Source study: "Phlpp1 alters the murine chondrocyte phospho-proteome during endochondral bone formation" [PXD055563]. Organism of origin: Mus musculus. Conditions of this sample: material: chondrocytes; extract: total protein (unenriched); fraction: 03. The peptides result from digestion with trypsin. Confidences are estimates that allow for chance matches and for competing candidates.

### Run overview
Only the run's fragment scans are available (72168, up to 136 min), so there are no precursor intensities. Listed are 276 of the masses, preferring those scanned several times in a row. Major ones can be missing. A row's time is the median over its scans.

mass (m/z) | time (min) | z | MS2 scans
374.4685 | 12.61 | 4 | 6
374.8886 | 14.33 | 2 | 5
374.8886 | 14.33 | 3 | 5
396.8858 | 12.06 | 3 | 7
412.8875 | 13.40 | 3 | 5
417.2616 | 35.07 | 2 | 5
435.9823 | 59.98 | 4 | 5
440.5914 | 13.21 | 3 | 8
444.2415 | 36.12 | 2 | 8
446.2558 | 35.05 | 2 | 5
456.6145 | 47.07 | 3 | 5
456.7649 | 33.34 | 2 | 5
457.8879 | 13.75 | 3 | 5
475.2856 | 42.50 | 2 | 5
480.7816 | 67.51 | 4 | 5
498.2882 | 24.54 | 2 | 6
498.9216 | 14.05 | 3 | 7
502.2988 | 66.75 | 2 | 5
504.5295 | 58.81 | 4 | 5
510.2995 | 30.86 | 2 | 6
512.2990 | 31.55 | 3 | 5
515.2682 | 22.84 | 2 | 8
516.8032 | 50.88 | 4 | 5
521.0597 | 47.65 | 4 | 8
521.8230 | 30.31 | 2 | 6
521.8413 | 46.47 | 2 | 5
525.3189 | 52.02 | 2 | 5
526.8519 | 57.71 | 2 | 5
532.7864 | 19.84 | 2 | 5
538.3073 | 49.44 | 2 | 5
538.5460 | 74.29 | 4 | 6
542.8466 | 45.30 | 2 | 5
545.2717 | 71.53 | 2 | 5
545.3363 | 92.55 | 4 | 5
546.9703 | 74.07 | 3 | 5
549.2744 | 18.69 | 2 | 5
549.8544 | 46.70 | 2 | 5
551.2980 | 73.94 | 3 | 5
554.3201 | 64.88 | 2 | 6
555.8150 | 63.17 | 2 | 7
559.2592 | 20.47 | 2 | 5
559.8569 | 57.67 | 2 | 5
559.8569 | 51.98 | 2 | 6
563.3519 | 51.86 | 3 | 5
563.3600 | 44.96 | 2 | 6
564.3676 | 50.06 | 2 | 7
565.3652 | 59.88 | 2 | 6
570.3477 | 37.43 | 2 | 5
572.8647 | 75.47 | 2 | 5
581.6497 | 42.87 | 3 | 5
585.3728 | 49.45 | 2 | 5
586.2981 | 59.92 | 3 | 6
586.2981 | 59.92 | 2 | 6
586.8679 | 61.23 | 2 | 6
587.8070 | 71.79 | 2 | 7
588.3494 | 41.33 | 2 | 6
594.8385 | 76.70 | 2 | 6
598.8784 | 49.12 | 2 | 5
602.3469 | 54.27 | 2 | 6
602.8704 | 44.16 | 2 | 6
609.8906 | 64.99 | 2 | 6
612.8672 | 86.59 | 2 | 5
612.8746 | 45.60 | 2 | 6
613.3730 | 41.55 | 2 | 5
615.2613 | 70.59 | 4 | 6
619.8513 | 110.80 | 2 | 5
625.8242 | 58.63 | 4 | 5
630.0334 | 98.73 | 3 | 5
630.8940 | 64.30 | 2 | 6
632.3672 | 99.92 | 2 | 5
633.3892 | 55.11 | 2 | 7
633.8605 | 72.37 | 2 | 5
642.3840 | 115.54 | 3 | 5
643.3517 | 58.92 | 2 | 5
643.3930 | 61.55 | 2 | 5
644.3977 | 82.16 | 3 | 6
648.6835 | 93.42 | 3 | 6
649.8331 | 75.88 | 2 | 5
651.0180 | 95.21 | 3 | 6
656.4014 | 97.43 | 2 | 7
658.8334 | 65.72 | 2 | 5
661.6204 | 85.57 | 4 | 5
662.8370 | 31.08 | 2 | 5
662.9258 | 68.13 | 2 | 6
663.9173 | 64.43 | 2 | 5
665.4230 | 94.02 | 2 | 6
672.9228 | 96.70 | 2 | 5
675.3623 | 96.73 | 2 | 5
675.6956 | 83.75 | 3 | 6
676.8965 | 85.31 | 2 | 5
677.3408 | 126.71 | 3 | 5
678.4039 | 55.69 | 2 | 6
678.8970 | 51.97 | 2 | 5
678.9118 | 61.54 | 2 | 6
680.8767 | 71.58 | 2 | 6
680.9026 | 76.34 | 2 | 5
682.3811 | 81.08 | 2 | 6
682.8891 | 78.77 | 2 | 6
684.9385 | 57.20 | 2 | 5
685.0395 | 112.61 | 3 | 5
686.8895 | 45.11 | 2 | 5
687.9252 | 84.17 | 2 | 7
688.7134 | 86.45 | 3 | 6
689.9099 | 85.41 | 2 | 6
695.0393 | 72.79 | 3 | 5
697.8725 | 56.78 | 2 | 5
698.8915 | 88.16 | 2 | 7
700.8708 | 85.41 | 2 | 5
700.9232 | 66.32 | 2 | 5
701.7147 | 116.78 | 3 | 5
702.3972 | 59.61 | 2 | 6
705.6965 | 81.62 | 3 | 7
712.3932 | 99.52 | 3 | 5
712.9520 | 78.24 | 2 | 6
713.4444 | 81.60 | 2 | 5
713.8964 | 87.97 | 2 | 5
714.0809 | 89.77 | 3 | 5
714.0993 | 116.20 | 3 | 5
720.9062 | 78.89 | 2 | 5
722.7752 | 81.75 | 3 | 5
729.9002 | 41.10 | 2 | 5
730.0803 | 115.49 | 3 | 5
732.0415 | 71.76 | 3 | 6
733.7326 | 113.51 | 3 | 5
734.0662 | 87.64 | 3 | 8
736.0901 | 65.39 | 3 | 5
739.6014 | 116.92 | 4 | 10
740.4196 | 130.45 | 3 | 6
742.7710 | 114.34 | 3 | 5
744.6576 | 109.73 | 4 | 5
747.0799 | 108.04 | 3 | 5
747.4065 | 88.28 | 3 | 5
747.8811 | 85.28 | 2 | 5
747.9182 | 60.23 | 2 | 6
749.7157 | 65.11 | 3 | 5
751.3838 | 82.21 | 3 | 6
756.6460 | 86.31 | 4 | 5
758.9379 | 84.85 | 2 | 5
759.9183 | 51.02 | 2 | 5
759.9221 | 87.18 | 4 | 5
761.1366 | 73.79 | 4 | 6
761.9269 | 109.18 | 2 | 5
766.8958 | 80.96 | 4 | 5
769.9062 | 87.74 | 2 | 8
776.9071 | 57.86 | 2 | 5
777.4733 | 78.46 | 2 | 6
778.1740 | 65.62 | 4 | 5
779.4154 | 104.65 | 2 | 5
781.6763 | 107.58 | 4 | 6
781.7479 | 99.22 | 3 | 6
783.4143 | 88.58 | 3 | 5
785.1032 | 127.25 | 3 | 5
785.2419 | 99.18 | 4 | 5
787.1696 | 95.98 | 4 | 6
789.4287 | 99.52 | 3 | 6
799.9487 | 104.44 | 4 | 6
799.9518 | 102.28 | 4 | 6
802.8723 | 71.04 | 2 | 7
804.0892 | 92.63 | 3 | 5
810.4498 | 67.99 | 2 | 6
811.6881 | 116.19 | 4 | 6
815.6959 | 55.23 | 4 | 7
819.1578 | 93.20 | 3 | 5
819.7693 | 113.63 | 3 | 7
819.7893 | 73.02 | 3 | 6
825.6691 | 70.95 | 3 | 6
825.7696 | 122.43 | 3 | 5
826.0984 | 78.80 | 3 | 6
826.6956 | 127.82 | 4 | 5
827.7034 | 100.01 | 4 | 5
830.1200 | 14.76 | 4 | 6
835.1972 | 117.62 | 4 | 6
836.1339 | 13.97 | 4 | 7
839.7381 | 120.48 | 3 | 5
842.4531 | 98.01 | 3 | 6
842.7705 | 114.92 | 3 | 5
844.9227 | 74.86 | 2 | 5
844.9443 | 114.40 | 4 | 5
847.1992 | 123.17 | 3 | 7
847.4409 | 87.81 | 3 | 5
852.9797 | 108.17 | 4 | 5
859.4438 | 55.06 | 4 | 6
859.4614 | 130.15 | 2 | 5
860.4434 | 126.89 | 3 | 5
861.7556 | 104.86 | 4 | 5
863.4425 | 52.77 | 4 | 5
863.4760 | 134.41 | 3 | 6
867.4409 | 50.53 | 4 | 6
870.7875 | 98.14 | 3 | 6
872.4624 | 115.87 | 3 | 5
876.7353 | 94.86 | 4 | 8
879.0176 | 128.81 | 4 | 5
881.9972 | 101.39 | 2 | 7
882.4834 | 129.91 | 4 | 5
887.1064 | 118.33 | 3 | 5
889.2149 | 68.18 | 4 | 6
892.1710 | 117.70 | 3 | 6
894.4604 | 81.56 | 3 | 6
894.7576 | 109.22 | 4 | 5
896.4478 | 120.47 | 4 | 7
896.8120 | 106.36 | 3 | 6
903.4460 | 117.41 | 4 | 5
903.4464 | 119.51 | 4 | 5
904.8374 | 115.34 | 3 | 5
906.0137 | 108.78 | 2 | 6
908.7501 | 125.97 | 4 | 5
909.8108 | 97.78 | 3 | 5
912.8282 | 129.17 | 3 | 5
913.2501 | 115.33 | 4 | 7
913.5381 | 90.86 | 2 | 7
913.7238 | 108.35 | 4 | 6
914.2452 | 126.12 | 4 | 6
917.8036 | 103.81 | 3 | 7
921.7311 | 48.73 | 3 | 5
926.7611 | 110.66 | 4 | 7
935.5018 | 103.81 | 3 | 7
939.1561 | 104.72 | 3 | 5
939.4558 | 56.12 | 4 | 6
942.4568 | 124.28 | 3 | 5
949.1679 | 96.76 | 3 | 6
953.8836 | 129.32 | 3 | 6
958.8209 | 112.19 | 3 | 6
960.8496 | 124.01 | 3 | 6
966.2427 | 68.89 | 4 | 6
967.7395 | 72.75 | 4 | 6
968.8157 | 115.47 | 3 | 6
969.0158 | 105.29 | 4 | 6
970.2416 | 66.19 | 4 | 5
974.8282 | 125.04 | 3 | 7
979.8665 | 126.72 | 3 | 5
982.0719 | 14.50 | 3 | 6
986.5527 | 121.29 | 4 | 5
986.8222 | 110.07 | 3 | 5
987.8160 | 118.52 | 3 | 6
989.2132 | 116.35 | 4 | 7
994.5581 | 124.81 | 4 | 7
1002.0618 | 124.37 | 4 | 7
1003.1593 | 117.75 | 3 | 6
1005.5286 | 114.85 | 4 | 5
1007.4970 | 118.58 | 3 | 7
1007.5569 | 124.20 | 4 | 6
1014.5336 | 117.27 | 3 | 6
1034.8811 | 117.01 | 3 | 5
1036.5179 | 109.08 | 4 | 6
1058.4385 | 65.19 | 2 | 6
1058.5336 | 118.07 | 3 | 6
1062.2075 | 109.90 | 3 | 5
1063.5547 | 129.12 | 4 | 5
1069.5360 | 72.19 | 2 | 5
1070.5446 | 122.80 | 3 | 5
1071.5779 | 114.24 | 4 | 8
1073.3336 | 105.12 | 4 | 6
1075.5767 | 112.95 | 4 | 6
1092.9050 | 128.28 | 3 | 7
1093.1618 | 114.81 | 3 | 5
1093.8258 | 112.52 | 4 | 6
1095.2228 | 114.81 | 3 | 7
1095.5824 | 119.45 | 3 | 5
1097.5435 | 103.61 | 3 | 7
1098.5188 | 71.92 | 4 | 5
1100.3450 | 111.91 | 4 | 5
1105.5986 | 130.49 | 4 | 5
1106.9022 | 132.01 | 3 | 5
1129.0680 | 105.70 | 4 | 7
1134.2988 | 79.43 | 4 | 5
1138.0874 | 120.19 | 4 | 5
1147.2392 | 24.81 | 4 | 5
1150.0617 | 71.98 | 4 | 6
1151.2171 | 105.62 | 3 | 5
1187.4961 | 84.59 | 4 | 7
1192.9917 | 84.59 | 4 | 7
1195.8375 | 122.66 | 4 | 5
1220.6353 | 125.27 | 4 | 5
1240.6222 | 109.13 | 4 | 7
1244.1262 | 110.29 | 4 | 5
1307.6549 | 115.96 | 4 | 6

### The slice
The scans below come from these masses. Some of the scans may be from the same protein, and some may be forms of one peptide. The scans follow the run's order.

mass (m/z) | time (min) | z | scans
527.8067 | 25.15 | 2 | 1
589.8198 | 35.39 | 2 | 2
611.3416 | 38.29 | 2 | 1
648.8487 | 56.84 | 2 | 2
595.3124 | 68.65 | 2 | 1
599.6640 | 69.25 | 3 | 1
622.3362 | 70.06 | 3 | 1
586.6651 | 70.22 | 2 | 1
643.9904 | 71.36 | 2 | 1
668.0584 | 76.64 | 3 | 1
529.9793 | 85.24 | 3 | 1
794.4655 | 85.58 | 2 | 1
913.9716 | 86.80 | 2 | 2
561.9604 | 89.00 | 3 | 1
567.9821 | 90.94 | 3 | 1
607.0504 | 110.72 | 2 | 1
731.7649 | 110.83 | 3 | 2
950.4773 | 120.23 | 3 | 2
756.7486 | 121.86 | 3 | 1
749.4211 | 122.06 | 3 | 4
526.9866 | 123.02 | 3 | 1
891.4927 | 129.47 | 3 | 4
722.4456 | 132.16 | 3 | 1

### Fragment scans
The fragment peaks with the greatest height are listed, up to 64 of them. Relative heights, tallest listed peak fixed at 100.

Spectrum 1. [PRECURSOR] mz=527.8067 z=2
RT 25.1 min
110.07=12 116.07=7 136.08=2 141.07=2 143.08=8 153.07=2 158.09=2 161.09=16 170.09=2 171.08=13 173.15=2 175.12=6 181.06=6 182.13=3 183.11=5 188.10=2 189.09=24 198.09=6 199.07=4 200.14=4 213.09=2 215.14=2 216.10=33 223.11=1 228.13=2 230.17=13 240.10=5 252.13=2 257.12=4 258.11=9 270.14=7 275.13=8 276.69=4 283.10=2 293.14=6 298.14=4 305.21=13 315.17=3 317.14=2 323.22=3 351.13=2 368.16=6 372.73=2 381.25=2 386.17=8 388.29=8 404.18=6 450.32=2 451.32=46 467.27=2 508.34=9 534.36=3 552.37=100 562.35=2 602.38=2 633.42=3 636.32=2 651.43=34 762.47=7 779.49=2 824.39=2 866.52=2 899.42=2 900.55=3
Peptide candidates:
  STSQVTK(tmtpro) 99%
Ion assignments:
- 451.32: y1
- 552.37: y2
- 651.43: y3
- 779.49: y4
- 866.52: y5
- 189.09: b2
- 404.18: b4
- 534.36: y2-H2O
- 633.42: y3-H2O
- 762.47: y4-NH3
- 381.25: y4-H2O²⁺
- 171.08: b2-H2O
- 258.11: b3-H2O
- 386.17: b4-H2O
- 161.09: a2
- 188.10: int(SQ-CO)
- 198.09: int(SQ-H2O)
- 200.14: int(QV-CO)
- 216.10: int(SQ)
- 228.13: int(QV)
- 315.17: int(SQV)
- 317.14: int(TSQ)
- 305.21: intact tag

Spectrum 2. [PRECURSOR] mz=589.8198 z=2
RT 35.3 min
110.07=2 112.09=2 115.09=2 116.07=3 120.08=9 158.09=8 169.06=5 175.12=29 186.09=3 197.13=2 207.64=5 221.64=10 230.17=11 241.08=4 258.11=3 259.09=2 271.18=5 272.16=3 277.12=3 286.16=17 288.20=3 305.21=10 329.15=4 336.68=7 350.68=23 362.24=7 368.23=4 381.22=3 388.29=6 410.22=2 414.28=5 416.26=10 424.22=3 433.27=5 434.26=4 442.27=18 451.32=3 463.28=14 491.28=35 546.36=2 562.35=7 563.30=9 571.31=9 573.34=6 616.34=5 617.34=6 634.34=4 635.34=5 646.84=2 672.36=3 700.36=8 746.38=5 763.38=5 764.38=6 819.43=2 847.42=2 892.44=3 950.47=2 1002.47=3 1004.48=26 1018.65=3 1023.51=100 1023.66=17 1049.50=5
Peptide candidates:
  (tmtpro)-EEAEQIR 98%
Ion assignments:
- 175.12: y1
- 288.20: y2
- 416.26: y3
- 616.34: y5
- 434.26: b1
- 563.30: b2
- 634.34: b3
- 763.38: b4
- 158.09: y1-NH3
- 271.18: y2-NH3
- 112.09: immonium R-NH3
- 305.21: intact tag

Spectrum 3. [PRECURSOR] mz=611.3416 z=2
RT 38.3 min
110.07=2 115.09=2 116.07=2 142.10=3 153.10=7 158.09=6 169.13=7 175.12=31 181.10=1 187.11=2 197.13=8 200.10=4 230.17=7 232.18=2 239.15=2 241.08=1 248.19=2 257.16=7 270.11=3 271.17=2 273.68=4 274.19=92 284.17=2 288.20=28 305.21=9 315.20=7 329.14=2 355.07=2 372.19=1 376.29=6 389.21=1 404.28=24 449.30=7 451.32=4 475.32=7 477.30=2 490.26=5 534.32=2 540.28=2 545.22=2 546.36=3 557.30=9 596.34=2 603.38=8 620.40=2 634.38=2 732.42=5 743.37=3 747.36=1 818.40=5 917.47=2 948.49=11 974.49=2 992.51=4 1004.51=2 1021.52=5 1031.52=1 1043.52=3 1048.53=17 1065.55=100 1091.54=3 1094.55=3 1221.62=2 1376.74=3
Peptide candidates:
  (tmtpro)-VAQETDVR 99%
Ion assignments:
- 175.12: y1
- 274.19: y2
- 389.21: y3
- 490.26: y4
- 747.36: y6
- 818.40: y7
- 404.28: b1
- 475.32: b2
- 603.38: b3
- 732.42: b4
- 948.49: b6
- 158.09: y1-NH3
- 257.16: y2-NH3
- 372.19: y3-NH3
- 376.29: a1
- 200.10: int(AQ)
- 329.14: int(AQE)
- 305.21: intact tag

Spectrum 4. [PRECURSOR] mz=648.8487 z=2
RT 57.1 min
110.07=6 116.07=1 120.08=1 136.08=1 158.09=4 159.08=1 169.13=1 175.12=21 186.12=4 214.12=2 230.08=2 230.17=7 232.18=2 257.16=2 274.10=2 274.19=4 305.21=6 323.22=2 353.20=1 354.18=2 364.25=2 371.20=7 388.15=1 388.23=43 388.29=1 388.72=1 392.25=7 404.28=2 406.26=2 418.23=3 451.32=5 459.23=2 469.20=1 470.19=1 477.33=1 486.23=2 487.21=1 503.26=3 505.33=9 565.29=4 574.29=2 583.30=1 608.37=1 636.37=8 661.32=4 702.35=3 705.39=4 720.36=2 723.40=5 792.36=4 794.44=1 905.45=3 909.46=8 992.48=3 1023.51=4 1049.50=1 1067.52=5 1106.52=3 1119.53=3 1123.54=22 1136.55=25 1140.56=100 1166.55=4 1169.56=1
Peptide candidates:
  (tmtpro)-SLMSADNVR 99%
Ion assignments:
- 175.12: y1
- 274.19: y2
- 388.23: y3
- 503.26: y4
- 574.29: y5
- 661.32: y6
- 792.36: y7
- 905.45: y8
- 392.25: b1
- 505.33: b2
- 636.37: b3
- 723.40: b4
- 794.44: b5
- 909.46: b6
- 1023.51: b7
- 158.09: y1-NH3
- 257.16: y2-NH3
- 371.20: y3-NH3
- 486.23: y4-NH3
- 705.39: b4-H2O
- 364.25: a1
- 477.33: a2
- 608.37: a3
- 274.10: int(SAD)
- 388.15: int(SADN)
- 305.21: intact tag

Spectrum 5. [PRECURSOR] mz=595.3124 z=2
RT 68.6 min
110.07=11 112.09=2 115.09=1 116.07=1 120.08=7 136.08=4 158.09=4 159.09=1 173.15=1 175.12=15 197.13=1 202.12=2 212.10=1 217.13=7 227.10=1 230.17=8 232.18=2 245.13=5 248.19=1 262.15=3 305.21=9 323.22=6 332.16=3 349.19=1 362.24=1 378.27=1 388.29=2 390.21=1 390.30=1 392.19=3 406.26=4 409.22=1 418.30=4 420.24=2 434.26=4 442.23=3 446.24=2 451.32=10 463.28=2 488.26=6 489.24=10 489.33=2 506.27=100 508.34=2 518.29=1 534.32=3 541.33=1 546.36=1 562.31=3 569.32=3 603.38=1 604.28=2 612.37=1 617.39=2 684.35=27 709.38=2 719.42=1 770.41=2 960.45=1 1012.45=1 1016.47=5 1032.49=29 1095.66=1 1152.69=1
Peptide candidates:
  (tmtpro)-TYDPFSR 99%
Ion assignments:
- 175.12: y1
- 262.15: y2
- 409.22: y3
- 506.27: y4
- 406.26: b1
- 569.32: b2
- 684.35: b3
- 158.09: y1-NH3
- 245.13: y2-NH3
- 392.19: y3-NH3
- 488.26: y4-H2O
- 489.24: y4-NH3
- 604.28: y5-NH3
- 378.27: a1
- 541.33: a2
- 332.16: int(PFS)
- 112.09: immonium R-NH3
- 120.08: immonium F
- 136.08: immonium Y
- 305.21: intact tag

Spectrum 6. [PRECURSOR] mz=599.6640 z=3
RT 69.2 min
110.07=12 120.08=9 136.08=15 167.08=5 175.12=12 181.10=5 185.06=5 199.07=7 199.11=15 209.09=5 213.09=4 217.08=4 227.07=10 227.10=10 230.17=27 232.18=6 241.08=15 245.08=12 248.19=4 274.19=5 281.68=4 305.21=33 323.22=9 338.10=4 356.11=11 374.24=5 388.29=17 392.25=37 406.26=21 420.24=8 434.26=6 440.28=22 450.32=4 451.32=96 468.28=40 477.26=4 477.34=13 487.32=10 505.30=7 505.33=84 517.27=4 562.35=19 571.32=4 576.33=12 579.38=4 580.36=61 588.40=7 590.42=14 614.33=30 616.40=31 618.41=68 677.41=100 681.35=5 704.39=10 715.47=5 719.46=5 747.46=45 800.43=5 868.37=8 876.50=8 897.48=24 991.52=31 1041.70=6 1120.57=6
Peptide candidates:
  (tmtpro)-SLIEEDEPEK(tmtpro) 99%
Ion assignments:
- 451.32: y1
- 580.36: y2
- 677.41: y3
- 392.25: b1
- 505.33: b2
- 618.41: b3
- 747.46: b4
- 876.50: b5
- 991.52: b6
- 1120.57: b7
- 562.35: y2-H2O
- 281.68: y2-H2O²⁺
- 487.32: b2-H2O
- 477.34: a2
- 590.42: a3
- 719.46: a4
- 199.11: int(EP-CO)
- 209.09: int(EP-H2O)
- 217.08: int(ED-CO)
- 227.07: int(ED-H2O)
- 227.10: int(EP)
- 245.08: int(ED)
- 305.21: intact tag

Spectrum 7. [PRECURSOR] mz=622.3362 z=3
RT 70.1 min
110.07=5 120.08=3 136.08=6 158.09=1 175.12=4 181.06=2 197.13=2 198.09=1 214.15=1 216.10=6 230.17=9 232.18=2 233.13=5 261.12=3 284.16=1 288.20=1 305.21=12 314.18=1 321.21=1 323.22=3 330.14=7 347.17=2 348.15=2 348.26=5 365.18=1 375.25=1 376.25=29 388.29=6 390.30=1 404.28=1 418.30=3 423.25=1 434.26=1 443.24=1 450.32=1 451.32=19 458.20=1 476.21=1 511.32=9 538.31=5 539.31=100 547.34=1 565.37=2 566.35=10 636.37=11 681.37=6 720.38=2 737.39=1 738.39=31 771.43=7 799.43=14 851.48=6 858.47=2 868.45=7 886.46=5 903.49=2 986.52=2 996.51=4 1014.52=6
Peptide candidates:
  (tmtpro)-AYPYSQIGDDK(tmtpro) 99%
Ion assignments:
- 451.32: y1
- 566.35: y2
- 681.37: y3
- 738.39: y4
- 851.48: y5
- 376.25: b1
- 539.31: b2
- 636.37: b3
- 799.43: b4
- 886.46: b5
- 1014.52: b6
- 720.38: y4-H2O
- 868.45: b5-H2O
- 996.51: b6-H2O
- 348.26: a1
- 511.32: a2
- 771.43: a4
- 858.47: a5
- 986.52: a6
- 198.09: int(SQ-H2O)
- 216.10: int(SQ)
- 233.13: int(YP-CO)
- 261.12: int(YP)
- 330.14: int(PYS-H2O)
- 348.15: int(PYS)
- 476.21: int(PYSQ)
- 136.08: immonium Y
- 305.21: intact tag

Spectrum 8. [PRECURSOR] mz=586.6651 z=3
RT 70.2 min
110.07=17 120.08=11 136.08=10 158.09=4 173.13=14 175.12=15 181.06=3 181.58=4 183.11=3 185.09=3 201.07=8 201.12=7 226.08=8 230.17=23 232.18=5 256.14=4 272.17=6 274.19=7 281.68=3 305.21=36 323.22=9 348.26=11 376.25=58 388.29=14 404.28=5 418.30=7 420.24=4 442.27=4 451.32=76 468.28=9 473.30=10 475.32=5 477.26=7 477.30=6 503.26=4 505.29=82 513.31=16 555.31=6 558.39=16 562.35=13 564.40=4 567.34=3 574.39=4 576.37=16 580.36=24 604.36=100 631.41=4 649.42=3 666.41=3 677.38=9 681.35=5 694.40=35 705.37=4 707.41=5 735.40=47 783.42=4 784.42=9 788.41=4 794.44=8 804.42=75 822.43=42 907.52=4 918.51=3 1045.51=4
Peptide candidates:
  (tmtpro)-AEVMSLQNEK(tmtpro) picked at isotope +1 99%
Ion assignments:
- 451.32: y1
- 580.36: y2
- 694.40: y3
- 468.28: y5²⁺
- 376.25: b1
- 505.29: b2
- 604.36: b3
- 735.40: b4
- 822.43: b5
- 562.35: y2-H2O
- 281.68: y2-H2O²⁺
- 677.38: y3-NH3
- 918.51: y5-NH3
- 804.42: b5-H2O
- 348.26: a1
- 477.30: a2
- 576.37: a3
- 707.41: a4
- 794.44: a5
- 173.13: int(SL-CO)
- 183.11: int(SL-H2O)
- 201.12: int(SL)
- 305.21: intact tag

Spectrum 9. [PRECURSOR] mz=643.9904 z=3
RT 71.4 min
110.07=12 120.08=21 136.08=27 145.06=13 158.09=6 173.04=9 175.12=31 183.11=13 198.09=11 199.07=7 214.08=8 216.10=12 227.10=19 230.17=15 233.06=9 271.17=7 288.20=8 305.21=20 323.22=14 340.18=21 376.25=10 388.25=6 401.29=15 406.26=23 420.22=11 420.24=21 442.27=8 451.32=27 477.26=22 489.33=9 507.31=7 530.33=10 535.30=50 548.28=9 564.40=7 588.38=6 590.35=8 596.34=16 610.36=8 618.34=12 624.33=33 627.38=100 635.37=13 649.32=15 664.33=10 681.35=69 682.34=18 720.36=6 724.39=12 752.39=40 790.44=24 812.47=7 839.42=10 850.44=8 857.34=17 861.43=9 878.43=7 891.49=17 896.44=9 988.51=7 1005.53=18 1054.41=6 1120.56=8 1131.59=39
Peptide candidates:
  (tmtpro)-TEM(ox)QDNTYPEILR 99%
Ion assignments:
- 175.12: y1
- 288.20: y2
- 401.29: y3
- 530.33: y4
- 627.38: y5
- 790.44: y6
- 891.49: y7
- 1005.53: y8
- 1120.56: y9
- 406.26: b1
- 535.30: b2
- 682.34: b3
- 158.09: y1-NH3
- 271.17: y2-NH3
- 610.36: y5-NH3
- 988.51: y8-NH3
- 618.34: b3-CH4SO
- 664.33: b3-H2O
- 861.43: b5-CH4SO
- 507.31: a2
- 136.08: immonium Y
- 305.21: intact tag

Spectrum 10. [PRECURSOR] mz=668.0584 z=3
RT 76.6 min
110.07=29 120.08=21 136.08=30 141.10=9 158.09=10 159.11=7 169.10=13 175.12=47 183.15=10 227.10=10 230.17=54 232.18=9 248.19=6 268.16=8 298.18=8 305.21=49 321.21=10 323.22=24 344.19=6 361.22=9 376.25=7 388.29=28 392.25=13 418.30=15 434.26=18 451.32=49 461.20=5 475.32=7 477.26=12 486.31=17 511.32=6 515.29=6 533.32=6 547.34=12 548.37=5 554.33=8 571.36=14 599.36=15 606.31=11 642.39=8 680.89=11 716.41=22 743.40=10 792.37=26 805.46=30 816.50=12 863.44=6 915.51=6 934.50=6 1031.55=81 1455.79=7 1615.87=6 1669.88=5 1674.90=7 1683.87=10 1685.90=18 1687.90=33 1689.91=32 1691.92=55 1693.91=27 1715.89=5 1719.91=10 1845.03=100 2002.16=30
Peptide candidates:
  (tmtpro)-SFK(tmtpro)PEYAPISVR 99%
Ion assignments:
- 175.12: y1
- 361.22: y3
- 571.36: y5
- 642.39: y6
- 805.46: y7
- 934.50: y8
- 1031.55: y9
- 392.25: b1
- 486.31: b3²⁺
- 599.36: b5²⁺
- 680.89: b6²⁺
- 716.41: b7²⁺
- 158.09: y1-NH3
- 344.19: y3-NH3
- 554.33: y5-NH3
- 511.32: a2
- 2002.16: parent
- 298.18: int(PIS)
- 461.20: int(PEYA)
- 120.08: immonium F
- 136.08: immonium Y
- 305.21: intact tag

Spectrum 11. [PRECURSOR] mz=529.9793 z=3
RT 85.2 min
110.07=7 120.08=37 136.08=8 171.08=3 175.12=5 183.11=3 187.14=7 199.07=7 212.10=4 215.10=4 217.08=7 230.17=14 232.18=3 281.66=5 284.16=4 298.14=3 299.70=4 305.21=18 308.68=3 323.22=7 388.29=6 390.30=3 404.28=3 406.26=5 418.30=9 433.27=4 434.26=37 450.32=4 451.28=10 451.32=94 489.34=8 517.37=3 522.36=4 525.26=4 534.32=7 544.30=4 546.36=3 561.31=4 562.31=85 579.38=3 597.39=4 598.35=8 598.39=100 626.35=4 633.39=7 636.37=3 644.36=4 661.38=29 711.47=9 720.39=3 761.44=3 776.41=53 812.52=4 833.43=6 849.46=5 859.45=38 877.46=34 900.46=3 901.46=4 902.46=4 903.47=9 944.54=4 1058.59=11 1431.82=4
Peptide candidates:
  (tmtpro)-EQVDTLFK(tmtpro) 99%
Ion assignments:
- 451.32: y1
- 598.39: y2
- 299.70: y2²⁺
- 711.47: y3
- 812.52: y4
- 434.26: b1
- 562.31: b2
- 661.38: b3
- 776.41: b4
- 877.46: b5
- 544.30: b2-H2O
- 644.36: b3-NH3
- 859.45: b5-H2O
- 406.26: a1
- 534.32: a2
- 633.39: a3
- 849.46: a5
- 199.07: int(DT-H2O)
- 215.10: int(VD)
- 217.08: int(DT)
- 120.08: immonium F
- 305.21: intact tag

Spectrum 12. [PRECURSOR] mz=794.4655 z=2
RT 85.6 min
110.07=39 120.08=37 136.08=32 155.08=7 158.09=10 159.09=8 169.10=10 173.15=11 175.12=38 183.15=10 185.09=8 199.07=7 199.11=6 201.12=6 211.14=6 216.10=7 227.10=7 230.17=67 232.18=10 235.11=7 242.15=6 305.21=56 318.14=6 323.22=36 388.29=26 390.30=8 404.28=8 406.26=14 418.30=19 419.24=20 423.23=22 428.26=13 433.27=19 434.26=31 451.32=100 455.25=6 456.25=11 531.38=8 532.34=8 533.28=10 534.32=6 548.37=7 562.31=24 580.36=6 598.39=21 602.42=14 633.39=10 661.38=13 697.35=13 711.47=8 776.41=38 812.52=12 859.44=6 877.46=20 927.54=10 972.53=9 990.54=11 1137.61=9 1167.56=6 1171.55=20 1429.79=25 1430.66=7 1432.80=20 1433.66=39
The same neutral mass as scan 11, at another charge and at about the same time. The peaks in common include that scan's b2, b3, b4, b5, y1, y2, y3 and y4.
Peptide candidates:
  (tmtpro)-EQVDTLFK(tmtpro) 99%
Ion assignments:
- 451.32: y1
- 598.39: y2
- 711.47: y3
- 812.52: y4
- 927.54: y5
- 434.26: b1
- 562.31: b2
- 661.38: b3
- 776.41: b4
- 877.46: b5
- 990.54: b6
- 1137.61: b7
- 859.44: b5-H2O
- 972.53: b6-H2O
- 406.26: a1
- 534.32: a2
- 633.39: a3
- 120.08: immonium F
- 305.21: intact tag

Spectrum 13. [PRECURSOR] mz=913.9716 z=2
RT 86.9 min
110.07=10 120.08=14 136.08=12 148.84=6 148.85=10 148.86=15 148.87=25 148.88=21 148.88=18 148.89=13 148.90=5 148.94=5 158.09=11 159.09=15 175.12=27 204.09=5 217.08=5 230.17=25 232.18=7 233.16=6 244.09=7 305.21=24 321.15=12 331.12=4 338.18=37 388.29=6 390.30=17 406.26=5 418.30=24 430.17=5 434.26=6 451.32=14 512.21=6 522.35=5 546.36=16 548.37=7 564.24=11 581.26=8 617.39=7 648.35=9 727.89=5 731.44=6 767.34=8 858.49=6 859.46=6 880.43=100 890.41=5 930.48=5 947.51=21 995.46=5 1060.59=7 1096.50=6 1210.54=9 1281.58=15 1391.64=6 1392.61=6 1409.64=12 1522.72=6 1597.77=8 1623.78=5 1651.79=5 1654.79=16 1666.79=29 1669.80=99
Peptide candidates:
  (tmtpro)-LQANTDLWNEYR 99%
Ion assignments:
- 175.12: y1
- 338.18: y2
- 581.26: y4
- 767.34: y5
- 880.43: y6
- 995.46: y7
- 1096.50: y8
- 1210.54: y9
- 1281.58: y10
- 1409.64: y11
- 418.30: b1
- 546.36: b2
- 617.39: b3
- 731.44: b4
- 947.51: b6
- 1060.59: b7
- 158.09: y1-NH3
- 321.15: y2-NH3
- 564.24: y4-NH3
- 1391.64: y11-H2O
- 1392.61: y11-NH3
- 930.48: b6-NH3
- 390.30: a1
- 217.08: int(TD)
- 244.09: int(NE)
- 331.12: int(NTD)
- 430.17: int(WNE)
- 136.08: immonium Y
- 159.09: immonium W
- 305.21: intact tag

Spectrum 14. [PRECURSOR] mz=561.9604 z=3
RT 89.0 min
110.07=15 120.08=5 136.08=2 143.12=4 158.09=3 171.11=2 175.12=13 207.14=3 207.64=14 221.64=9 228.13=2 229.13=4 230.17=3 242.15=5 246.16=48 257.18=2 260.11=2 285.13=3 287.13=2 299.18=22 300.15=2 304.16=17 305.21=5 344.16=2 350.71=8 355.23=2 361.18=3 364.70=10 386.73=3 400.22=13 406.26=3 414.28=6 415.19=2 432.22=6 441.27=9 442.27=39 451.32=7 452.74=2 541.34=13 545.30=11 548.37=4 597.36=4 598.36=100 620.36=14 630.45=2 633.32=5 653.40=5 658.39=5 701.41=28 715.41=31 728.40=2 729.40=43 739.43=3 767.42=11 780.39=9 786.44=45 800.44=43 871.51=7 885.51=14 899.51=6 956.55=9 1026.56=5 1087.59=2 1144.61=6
Peptide candidates:
  (tmtpro)-TVDFHFLTDER 90%
Ion assignments:
- 175.12: y1
- 304.16: y2
- 633.32: y5
- 780.39: y6
- 406.26: b1
- 620.36: b3
- 767.42: b4
- 452.74: b5²⁺
- 158.09: y1-NH3
- 287.13: y2-NH3
- 739.43: a4
- 110.07: immonium H
- 120.08: immonium F
- 305.21: intact tag
Likely also present: (tmtpro)-HVGMAVAGLLADAR (3+), giving y2 246.16, y3 361.18, y4 432.22, b2 541.34, y5 545.30, b3 598.36, y6 658.39, y7 715.41, b4 729.40, y8 786.44, b5 800.44, y9 885.51, b6 899.51, y10 956.55, y11 1087.59, y12 1144.61

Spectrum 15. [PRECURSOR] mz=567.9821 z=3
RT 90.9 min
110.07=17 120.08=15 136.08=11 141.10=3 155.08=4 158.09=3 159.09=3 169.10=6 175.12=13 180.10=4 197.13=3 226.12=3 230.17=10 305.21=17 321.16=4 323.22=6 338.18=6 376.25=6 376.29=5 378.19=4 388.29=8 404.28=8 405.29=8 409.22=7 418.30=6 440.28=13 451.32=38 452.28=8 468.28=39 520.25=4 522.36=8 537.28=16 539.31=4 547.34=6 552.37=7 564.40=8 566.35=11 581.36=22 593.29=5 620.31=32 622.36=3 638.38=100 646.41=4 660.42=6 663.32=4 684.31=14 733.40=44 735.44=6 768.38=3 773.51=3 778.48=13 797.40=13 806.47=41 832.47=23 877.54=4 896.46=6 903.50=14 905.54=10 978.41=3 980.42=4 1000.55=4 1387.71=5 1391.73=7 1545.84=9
Peptide candidates:
  (tmtpro)-YLGPAVLM(ox)QAYR 99%
Ion assignments:
- 175.12: y1
- 338.18: y2
- 409.22: y3
- 537.28: y4
- 684.31: y5
- 797.40: y6
- 896.46: y7
- 468.28: b1
- 581.36: b2
- 638.38: b3
- 735.44: b4
- 806.47: b5
- 905.54: b6
- 158.09: y1-NH3
- 321.16: y2-NH3
- 520.25: y4-NH3
- 620.31: y5-CH4SO
- 733.40: y6-CH4SO
- 832.47: y7-CH4SO
- 903.50: y8-CH4SO
- 1000.55: y9-CH4SO
- 440.28: a1
- 778.48: a5
- 877.54: a6
- 141.10: int(PA-CO)
- 155.08: int(GP)
- 169.10: int(PA)
- 226.12: int(GPA)
- 136.08: immonium Y
- 305.21: intact tag

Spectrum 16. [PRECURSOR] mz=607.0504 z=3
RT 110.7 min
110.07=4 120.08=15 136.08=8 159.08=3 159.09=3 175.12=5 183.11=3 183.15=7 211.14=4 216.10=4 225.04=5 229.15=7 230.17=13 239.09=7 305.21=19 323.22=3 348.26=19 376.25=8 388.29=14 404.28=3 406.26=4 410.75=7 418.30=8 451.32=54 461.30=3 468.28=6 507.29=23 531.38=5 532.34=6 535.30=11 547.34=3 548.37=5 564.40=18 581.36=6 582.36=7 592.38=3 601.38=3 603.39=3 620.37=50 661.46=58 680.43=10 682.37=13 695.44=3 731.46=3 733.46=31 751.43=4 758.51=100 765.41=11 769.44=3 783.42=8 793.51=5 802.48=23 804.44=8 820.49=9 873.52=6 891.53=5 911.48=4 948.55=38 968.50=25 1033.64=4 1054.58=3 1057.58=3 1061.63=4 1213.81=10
Peptide candidates:
  (tmtpro)-AMLISAGLPPLK(tmtpro) 99%
Ion assignments:
- 451.32: y1
- 564.40: y2
- 661.46: y3
- 758.51: y4
- 376.25: b1
- 507.29: b2
- 620.37: b3
- 733.46: b4
- 820.49: b5
- 891.53: b6
- 948.55: b7
- 1061.63: b8
- 802.48: b5-H2O
- 873.52: b6-H2O
- 348.26: a1
- 592.38: a3
- 1033.64: a8
- 159.08: int(SA)
- 183.15: int(LP-CO)
- 211.14: int(LP)
- 216.10: int(SAG)
- 305.21: intact tag

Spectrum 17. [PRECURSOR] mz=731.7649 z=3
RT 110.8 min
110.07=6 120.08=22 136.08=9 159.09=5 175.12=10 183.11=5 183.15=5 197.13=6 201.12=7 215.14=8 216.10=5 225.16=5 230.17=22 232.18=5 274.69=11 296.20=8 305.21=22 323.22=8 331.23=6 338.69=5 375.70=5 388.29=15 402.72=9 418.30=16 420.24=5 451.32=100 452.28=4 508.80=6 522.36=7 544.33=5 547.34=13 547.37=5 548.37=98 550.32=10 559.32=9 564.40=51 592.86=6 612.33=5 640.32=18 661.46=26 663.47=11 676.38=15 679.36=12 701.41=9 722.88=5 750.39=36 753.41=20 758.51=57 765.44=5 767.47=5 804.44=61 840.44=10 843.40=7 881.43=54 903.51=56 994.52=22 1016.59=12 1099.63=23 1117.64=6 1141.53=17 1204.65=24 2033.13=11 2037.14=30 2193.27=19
Compared with scan 16, this peptide measures about 374.14 Da heavier. The peaks in common include scan 16's y1, y2, y3 and y4. Moved by the same mass: scan 16's b1 to 750.39 (b5 here), b2 to 881.43 (b6 here), b3 to 994.52 (b7 here).
Peptide candidates:
  (tmtpro)-ASTN(deam)AMLISAGLPPLK(tmtpro) 95%
Ion assignments:
- 451.32: y1
- 564.40: y2
- 661.46: y3
- 331.23: y3²⁺
- 758.51: y4
- 679.36: b4
- 750.39: b5
- 881.43: b6
- 994.52: b7
- 547.37: y2-NH3
- 2193.27: parent
- 216.10: int(SAG)
- 305.21: intact tag

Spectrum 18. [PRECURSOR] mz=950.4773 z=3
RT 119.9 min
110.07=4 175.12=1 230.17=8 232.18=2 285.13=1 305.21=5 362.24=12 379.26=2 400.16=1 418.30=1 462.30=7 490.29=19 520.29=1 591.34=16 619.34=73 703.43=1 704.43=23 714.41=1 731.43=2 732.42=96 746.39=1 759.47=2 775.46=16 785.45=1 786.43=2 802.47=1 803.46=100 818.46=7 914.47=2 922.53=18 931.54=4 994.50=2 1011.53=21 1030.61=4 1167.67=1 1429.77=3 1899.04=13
Peptide candidates:
  (tmtpro)-LGIDDLVHFDFM(ox)DPPAPETLMR 90%
Ion assignments:
- 175.12: y1
- 520.29: y4
- 746.39: y6
- 914.47: y8
- 1011.53: y9
- 418.30: b1
- 703.43: b4
- 818.46: b5
- 931.54: b6
- 1030.61: b7
- 1167.67: b8
- 1429.77: b10
- 994.50: y9-NH3
- 110.07: immonium H
- 305.21: intact tag

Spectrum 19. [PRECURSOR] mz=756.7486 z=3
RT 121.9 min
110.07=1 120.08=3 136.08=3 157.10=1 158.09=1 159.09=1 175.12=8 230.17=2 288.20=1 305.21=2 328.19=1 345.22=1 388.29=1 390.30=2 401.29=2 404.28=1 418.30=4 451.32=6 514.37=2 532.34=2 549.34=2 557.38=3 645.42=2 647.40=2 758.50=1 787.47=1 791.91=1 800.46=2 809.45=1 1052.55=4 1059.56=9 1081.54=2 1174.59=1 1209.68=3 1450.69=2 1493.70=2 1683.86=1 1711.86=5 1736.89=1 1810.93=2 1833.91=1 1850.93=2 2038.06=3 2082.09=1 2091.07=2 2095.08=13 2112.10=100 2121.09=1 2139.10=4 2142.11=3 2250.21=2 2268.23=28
Peptide candidates:
  (tmtpro)-LNIISNLDC(cam)VNEVIGIR and a sodium ion in place of a proton (+21.982 Da), position not fixed by the fragments 90%
Ion assignments:
- 175.12: y1
- 288.20: y2
- 345.22: y3
- 557.38: y5
- 800.46: y7
- 1059.56: y9
- 1736.89: y15
- 1850.93: y16
- 418.30: b1
- 532.34: b2
- 645.42: b3
- 758.50: b4
- 1209.68: b8
- 1711.86: b12
- 1810.93: b13
- 158.09: y1-NH3
- 328.19: y3-NH3
- 1493.70: y13-NH3
- 1833.91: y16-NH3
- 390.30: a1
- 1683.86: a12
- 2268.23: parent
- 305.21: intact tag

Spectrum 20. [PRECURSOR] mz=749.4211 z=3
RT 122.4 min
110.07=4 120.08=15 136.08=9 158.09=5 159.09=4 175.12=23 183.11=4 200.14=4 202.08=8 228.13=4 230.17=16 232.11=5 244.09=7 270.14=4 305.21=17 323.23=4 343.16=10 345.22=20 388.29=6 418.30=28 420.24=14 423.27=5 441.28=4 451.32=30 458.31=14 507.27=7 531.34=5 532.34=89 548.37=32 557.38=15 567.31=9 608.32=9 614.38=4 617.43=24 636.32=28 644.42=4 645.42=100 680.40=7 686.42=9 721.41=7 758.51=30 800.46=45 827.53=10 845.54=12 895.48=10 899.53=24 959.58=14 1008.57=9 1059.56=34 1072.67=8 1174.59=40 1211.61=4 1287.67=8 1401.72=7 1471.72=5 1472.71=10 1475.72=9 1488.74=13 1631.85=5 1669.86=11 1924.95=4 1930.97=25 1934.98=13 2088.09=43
Relative to scan 19, the neutral mass is about 21.98 Da lighter. The peaks in common include that scan's b2, b3, b4, y1, y3, y5, y7 and y9.
Peptide candidates:
  (tmtpro)-LNIISNLDC(cam)VNEVIGIR 99%
Ion assignments:
- 175.12: y1
- 345.22: y3
- 458.31: y4
- 557.38: y5
- 686.42: y6
- 800.46: y7
- 899.53: y8
- 1059.56: y9
- 1174.59: y10
- 1287.67: y11
- 1401.72: y12
- 1488.74: y13
- 418.30: b1
- 532.34: b2
- 645.42: b3
- 758.51: b4
- 845.54: b5
- 959.58: b6
- 1072.67: b7
- 158.09: y1-NH3
- 441.28: y4-NH3
- 1471.72: y13-NH3
- 827.53: b5-H2O
- 617.43: a3
- 200.14: int(NI-CO)
- 202.08: int(SN)
- 228.13: int(NI)
- 244.09: int(NE)
- 343.16: int(NLD)
- 305.21: intact tag

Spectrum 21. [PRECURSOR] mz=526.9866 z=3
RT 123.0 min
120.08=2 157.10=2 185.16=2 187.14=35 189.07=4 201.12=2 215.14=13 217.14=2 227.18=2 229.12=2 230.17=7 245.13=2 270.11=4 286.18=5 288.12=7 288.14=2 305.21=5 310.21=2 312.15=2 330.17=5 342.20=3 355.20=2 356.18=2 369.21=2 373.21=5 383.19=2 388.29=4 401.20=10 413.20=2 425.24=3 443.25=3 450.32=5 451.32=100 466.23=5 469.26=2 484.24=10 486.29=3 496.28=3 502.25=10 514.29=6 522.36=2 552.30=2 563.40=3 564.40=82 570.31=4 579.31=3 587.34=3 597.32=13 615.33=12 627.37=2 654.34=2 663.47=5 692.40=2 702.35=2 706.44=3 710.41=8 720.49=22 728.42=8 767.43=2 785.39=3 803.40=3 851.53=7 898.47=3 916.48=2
Peptide candidates:
  TLATDILMGVLK(tmtpro) 99%
Ion assignments:
- 451.32: y1
- 564.40: y2
- 663.47: y3
- 720.49: y4
- 851.53: y5
- 215.14: b2
- 286.18: b3
- 502.25: b5
- 615.33: b6
- 728.42: b7
- 916.48: b9
- 369.21: b4-H2O
- 484.24: b5-H2O
- 597.32: b6-H2O
- 710.41: b7-H2O
- 898.47: b9-H2O
- 187.14: a2
- 587.34: a6
- 157.10: int(GV)
- 189.07: int(MG)
- 201.12: int(DI-CO)
- 217.14: int(LM-CO)
- 227.18: int(IL)
- 229.12: int(DI)
- 245.13: int(LM)
- 270.11: int(ATD-H2O)
- 288.12: int(ATD)
- 288.14: int(MGV)
- 312.15: int(TDI-H2O)
- 330.17: int(TDI)
- 342.20: int(DIL)
- 401.20: int(LATD)
- 443.25: int(TDIL)
- 305.21: intact tag

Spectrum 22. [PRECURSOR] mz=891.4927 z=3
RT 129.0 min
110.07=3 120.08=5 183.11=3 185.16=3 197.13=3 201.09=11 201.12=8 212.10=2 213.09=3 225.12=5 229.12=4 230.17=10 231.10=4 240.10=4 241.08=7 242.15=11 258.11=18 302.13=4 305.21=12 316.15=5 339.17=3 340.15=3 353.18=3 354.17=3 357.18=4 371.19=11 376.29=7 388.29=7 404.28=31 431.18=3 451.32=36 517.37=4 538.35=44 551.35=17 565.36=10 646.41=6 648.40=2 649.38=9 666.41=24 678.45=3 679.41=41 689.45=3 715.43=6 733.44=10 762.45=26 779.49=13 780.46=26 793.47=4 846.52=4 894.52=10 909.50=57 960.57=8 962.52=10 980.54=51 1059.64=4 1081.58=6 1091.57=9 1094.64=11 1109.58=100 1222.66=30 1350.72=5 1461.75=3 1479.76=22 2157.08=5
Peptide candidates:
  (tmtpro)-VFQTEAELQEVISDLQSK(tmtpro) 99%
Ion assignments:
- 451.32: y1
- 538.35: y2
- 666.41: y3
- 779.49: y4
- 894.52: y5
- 1094.64: y7
- 404.28: b1
- 551.35: b2
- 679.41: b3
- 780.46: b4
- 909.50: b5
- 980.54: b6
- 1109.58: b7
- 1222.66: b8
- 1350.72: b9
- 1479.76: b10
- 648.40: y3-H2O
- 649.38: y3-NH3
- 762.45: b4-H2O
- 962.52: b6-H2O
- 1091.57: b7-H2O
- 1461.75: b10-H2O
- 376.29: a1
- 1081.58: a7
- 183.11: int(IS-H2O)
- 201.09: int(EA)
- 201.12: int(IS)
- 213.09: int(TE-H2O)
- 229.12: int(EV)
- 231.10: int(TE)
- 240.10: int(QE-H2O)
- 242.15: int(LQ)
- 258.11: int(QE)
- 302.13: int(TEA)
- 316.15: int(ISD)
- 339.17: int(QEV-H2O)
- 353.18: int(ELQ-H2O)
- 357.18: int(QEV)
- 371.19: int(ELQ)
- 431.18: int(TEAE)
- 120.08: immonium F
- 305.21: intact tag

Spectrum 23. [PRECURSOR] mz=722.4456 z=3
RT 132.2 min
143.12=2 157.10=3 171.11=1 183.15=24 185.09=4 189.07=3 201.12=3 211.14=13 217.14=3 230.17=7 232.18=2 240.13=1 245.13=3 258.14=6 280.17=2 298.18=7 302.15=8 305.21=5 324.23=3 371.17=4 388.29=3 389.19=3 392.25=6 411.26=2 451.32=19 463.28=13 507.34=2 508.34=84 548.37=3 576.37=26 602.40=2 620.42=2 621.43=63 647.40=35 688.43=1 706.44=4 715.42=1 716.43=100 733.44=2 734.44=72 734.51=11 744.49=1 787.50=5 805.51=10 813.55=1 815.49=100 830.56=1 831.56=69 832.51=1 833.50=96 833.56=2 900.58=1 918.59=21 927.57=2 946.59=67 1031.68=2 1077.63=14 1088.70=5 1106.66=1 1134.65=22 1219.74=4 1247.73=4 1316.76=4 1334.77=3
Peptide candidates:
  (tmtpro)-SALASVIMGLSPILGK(tmtpro) 99%
Ion assignments:
- 451.32: y1
- 508.34: y2
- 621.43: y3
- 734.51: y4
- 831.56: y5
- 918.59: y6
- 1031.68: y7
- 1088.70: y8
- 1219.74: y9
- 392.25: b1
- 463.28: b2
- 576.37: b3
- 647.40: b4
- 734.44: b5
- 833.50: b6
- 946.59: b7
- 1077.63: b8
- 1134.65: b9
- 1247.73: b10
- 1334.77: b11
- 900.58: y6-H2O
- 507.34: y7-H2O²⁺
- 716.43: b5-H2O
- 815.49: b6-H2O
- 1316.76: b11-H2O
- 548.37: a3
- 706.44: a5
- 805.51: a6
- 1106.66: a9
- 143.12: int(GL-CO)
- 157.10: int(SP-CO)
- 171.11: int(GL)
- 183.15: int(PI-CO)
- 185.09: int(SP)
- 189.07: int(MG)
- 201.12: int(LS)
- 211.14: int(PI)
- 217.14: int(IM-CO)
- 240.13: int(ASV-H2O)
- 245.13: int(IM)
- 258.14: int(ASV)
- 280.17: int(LSP-H2O)
- 298.18: int(LSP)
- 302.15: int(IMG)
- 324.23: int(PIL)
- 389.19: int(MGLS)
- 411.26: int(LSPI)
- 305.21: intact tag

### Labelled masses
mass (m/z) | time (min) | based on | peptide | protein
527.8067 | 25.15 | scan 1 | STSQVTK(tmtpro) | Tpx2
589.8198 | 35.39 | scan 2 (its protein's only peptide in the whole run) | (tmtpro)-EEAEQIR | Ogfod3 (or a close relative) (rests on one peptide)
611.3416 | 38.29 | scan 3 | (tmtpro)-VAQETDVR | Rad50
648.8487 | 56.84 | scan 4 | (tmtpro)-SLMSADNVR | Dhx15
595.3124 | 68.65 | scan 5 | (tmtpro)-TYDPFSR | Cebpz
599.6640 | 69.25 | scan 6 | (tmtpro)-SLIEEDEPEK(tmtpro) | Cebpz
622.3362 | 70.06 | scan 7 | (tmtpro)-AYPYSQIGDDK(tmtpro) | Cebpz
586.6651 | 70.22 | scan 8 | (tmtpro)-AEVMSLQNEK(tmtpro) picked at isotope +1 | Rad50
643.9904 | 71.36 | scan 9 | (tmtpro)-TEM(ox)QDNTYPEILR | Dhx15
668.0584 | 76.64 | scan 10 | (tmtpro)-SFK(tmtpro)PEYAPISVR | Epm2aip1
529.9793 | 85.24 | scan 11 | (tmtpro)-EQVDTLFK(tmtpro) | Cebpz
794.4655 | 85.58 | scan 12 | (tmtpro)-EQVDTLFK(tmtpro) | Cebpz
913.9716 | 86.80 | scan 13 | (tmtpro)-LQANTDLWNEYR | Epm2aip1
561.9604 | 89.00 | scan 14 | (tmtpro)-TVDFHFLTDER | Tpx2
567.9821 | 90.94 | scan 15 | (tmtpro)-YLGPAVLM(ox)QAYR | Sdhb
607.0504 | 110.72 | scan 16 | (tmtpro)-AMLISAGLPPLK(tmtpro) | Dhx15
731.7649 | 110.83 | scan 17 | (tmtpro)-ASTN(deam)AMLISAGLPPLK(tmtpro) | Dhx15
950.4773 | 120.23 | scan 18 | (tmtpro)-LGIDDLVHFDFM(ox)DPPAPETLMR | Dhx15
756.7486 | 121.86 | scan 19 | (tmtpro)-LNIISNLDC(cam)VNEVIGIR, carrying a sodium ion in place of a proton (+21.982 Da) at an undetermined site | Ppp2r1a (or a close relative)
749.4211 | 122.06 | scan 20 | (tmtpro)-LNIISNLDC(cam)VNEVIGIR | Ppp2r1a (or a close relative)
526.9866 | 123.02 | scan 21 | TLATDILMGVLK(tmtpro) | Dhx15
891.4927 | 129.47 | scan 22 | (tmtpro)-VFQTEAELQEVISDLQSK(tmtpro) | Rad50
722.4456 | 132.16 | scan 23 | (tmtpro)-SALASVIMGLSPILGK(tmtpro) | Ppp2r1a

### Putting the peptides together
- Scans 1 and 14: 2 peptides of Targeting protein for Xklp2 (Tpx2, A2APB8). These scans cover residues 252-269 of its 745 residues.
- Scans 3, 8 and 22: 3 peptides of DNA repair protein RAD50 (Rad50, P70388). These scans cover residues 72-79, 502-511 and 687-704 of its 1312 residues.
- Scans 4, 9, 16, 17, 18 and 21: 6 peptides of ATP-dependent RNA helicase DHX15 (Dhx15, O35286). These scans cover residues 63-78, 266-277, 492-504, 517-538 and 653-661 of its 795 residues.
- Scans 5, 6, 7, 11 and 12: 4 peptides of CCAAT/enhancer-binding protein zeta (Cebpz, P53569). These scans cover residues 99-108, 493-503, 506-513 and 696-702 of its 1052 residues.
- Scans 10 and 13: 2 peptides of EPM2A-interacting protein 1 (Epm2aip1, Q8VEH5). These scans cover residues 494-505 and 511-522 of its 606 residues.
- Scans 19, 20 and 23: 2 peptides of Serine/threonine-protein phosphatase 2A 65 kDa regulatory subunit A alpha isoform (Ppp2r1a, Q76MZ3). These scans cover residues 343-358 and 382-398 of its 589 residues. 1 of the peptides could also come from a close relative.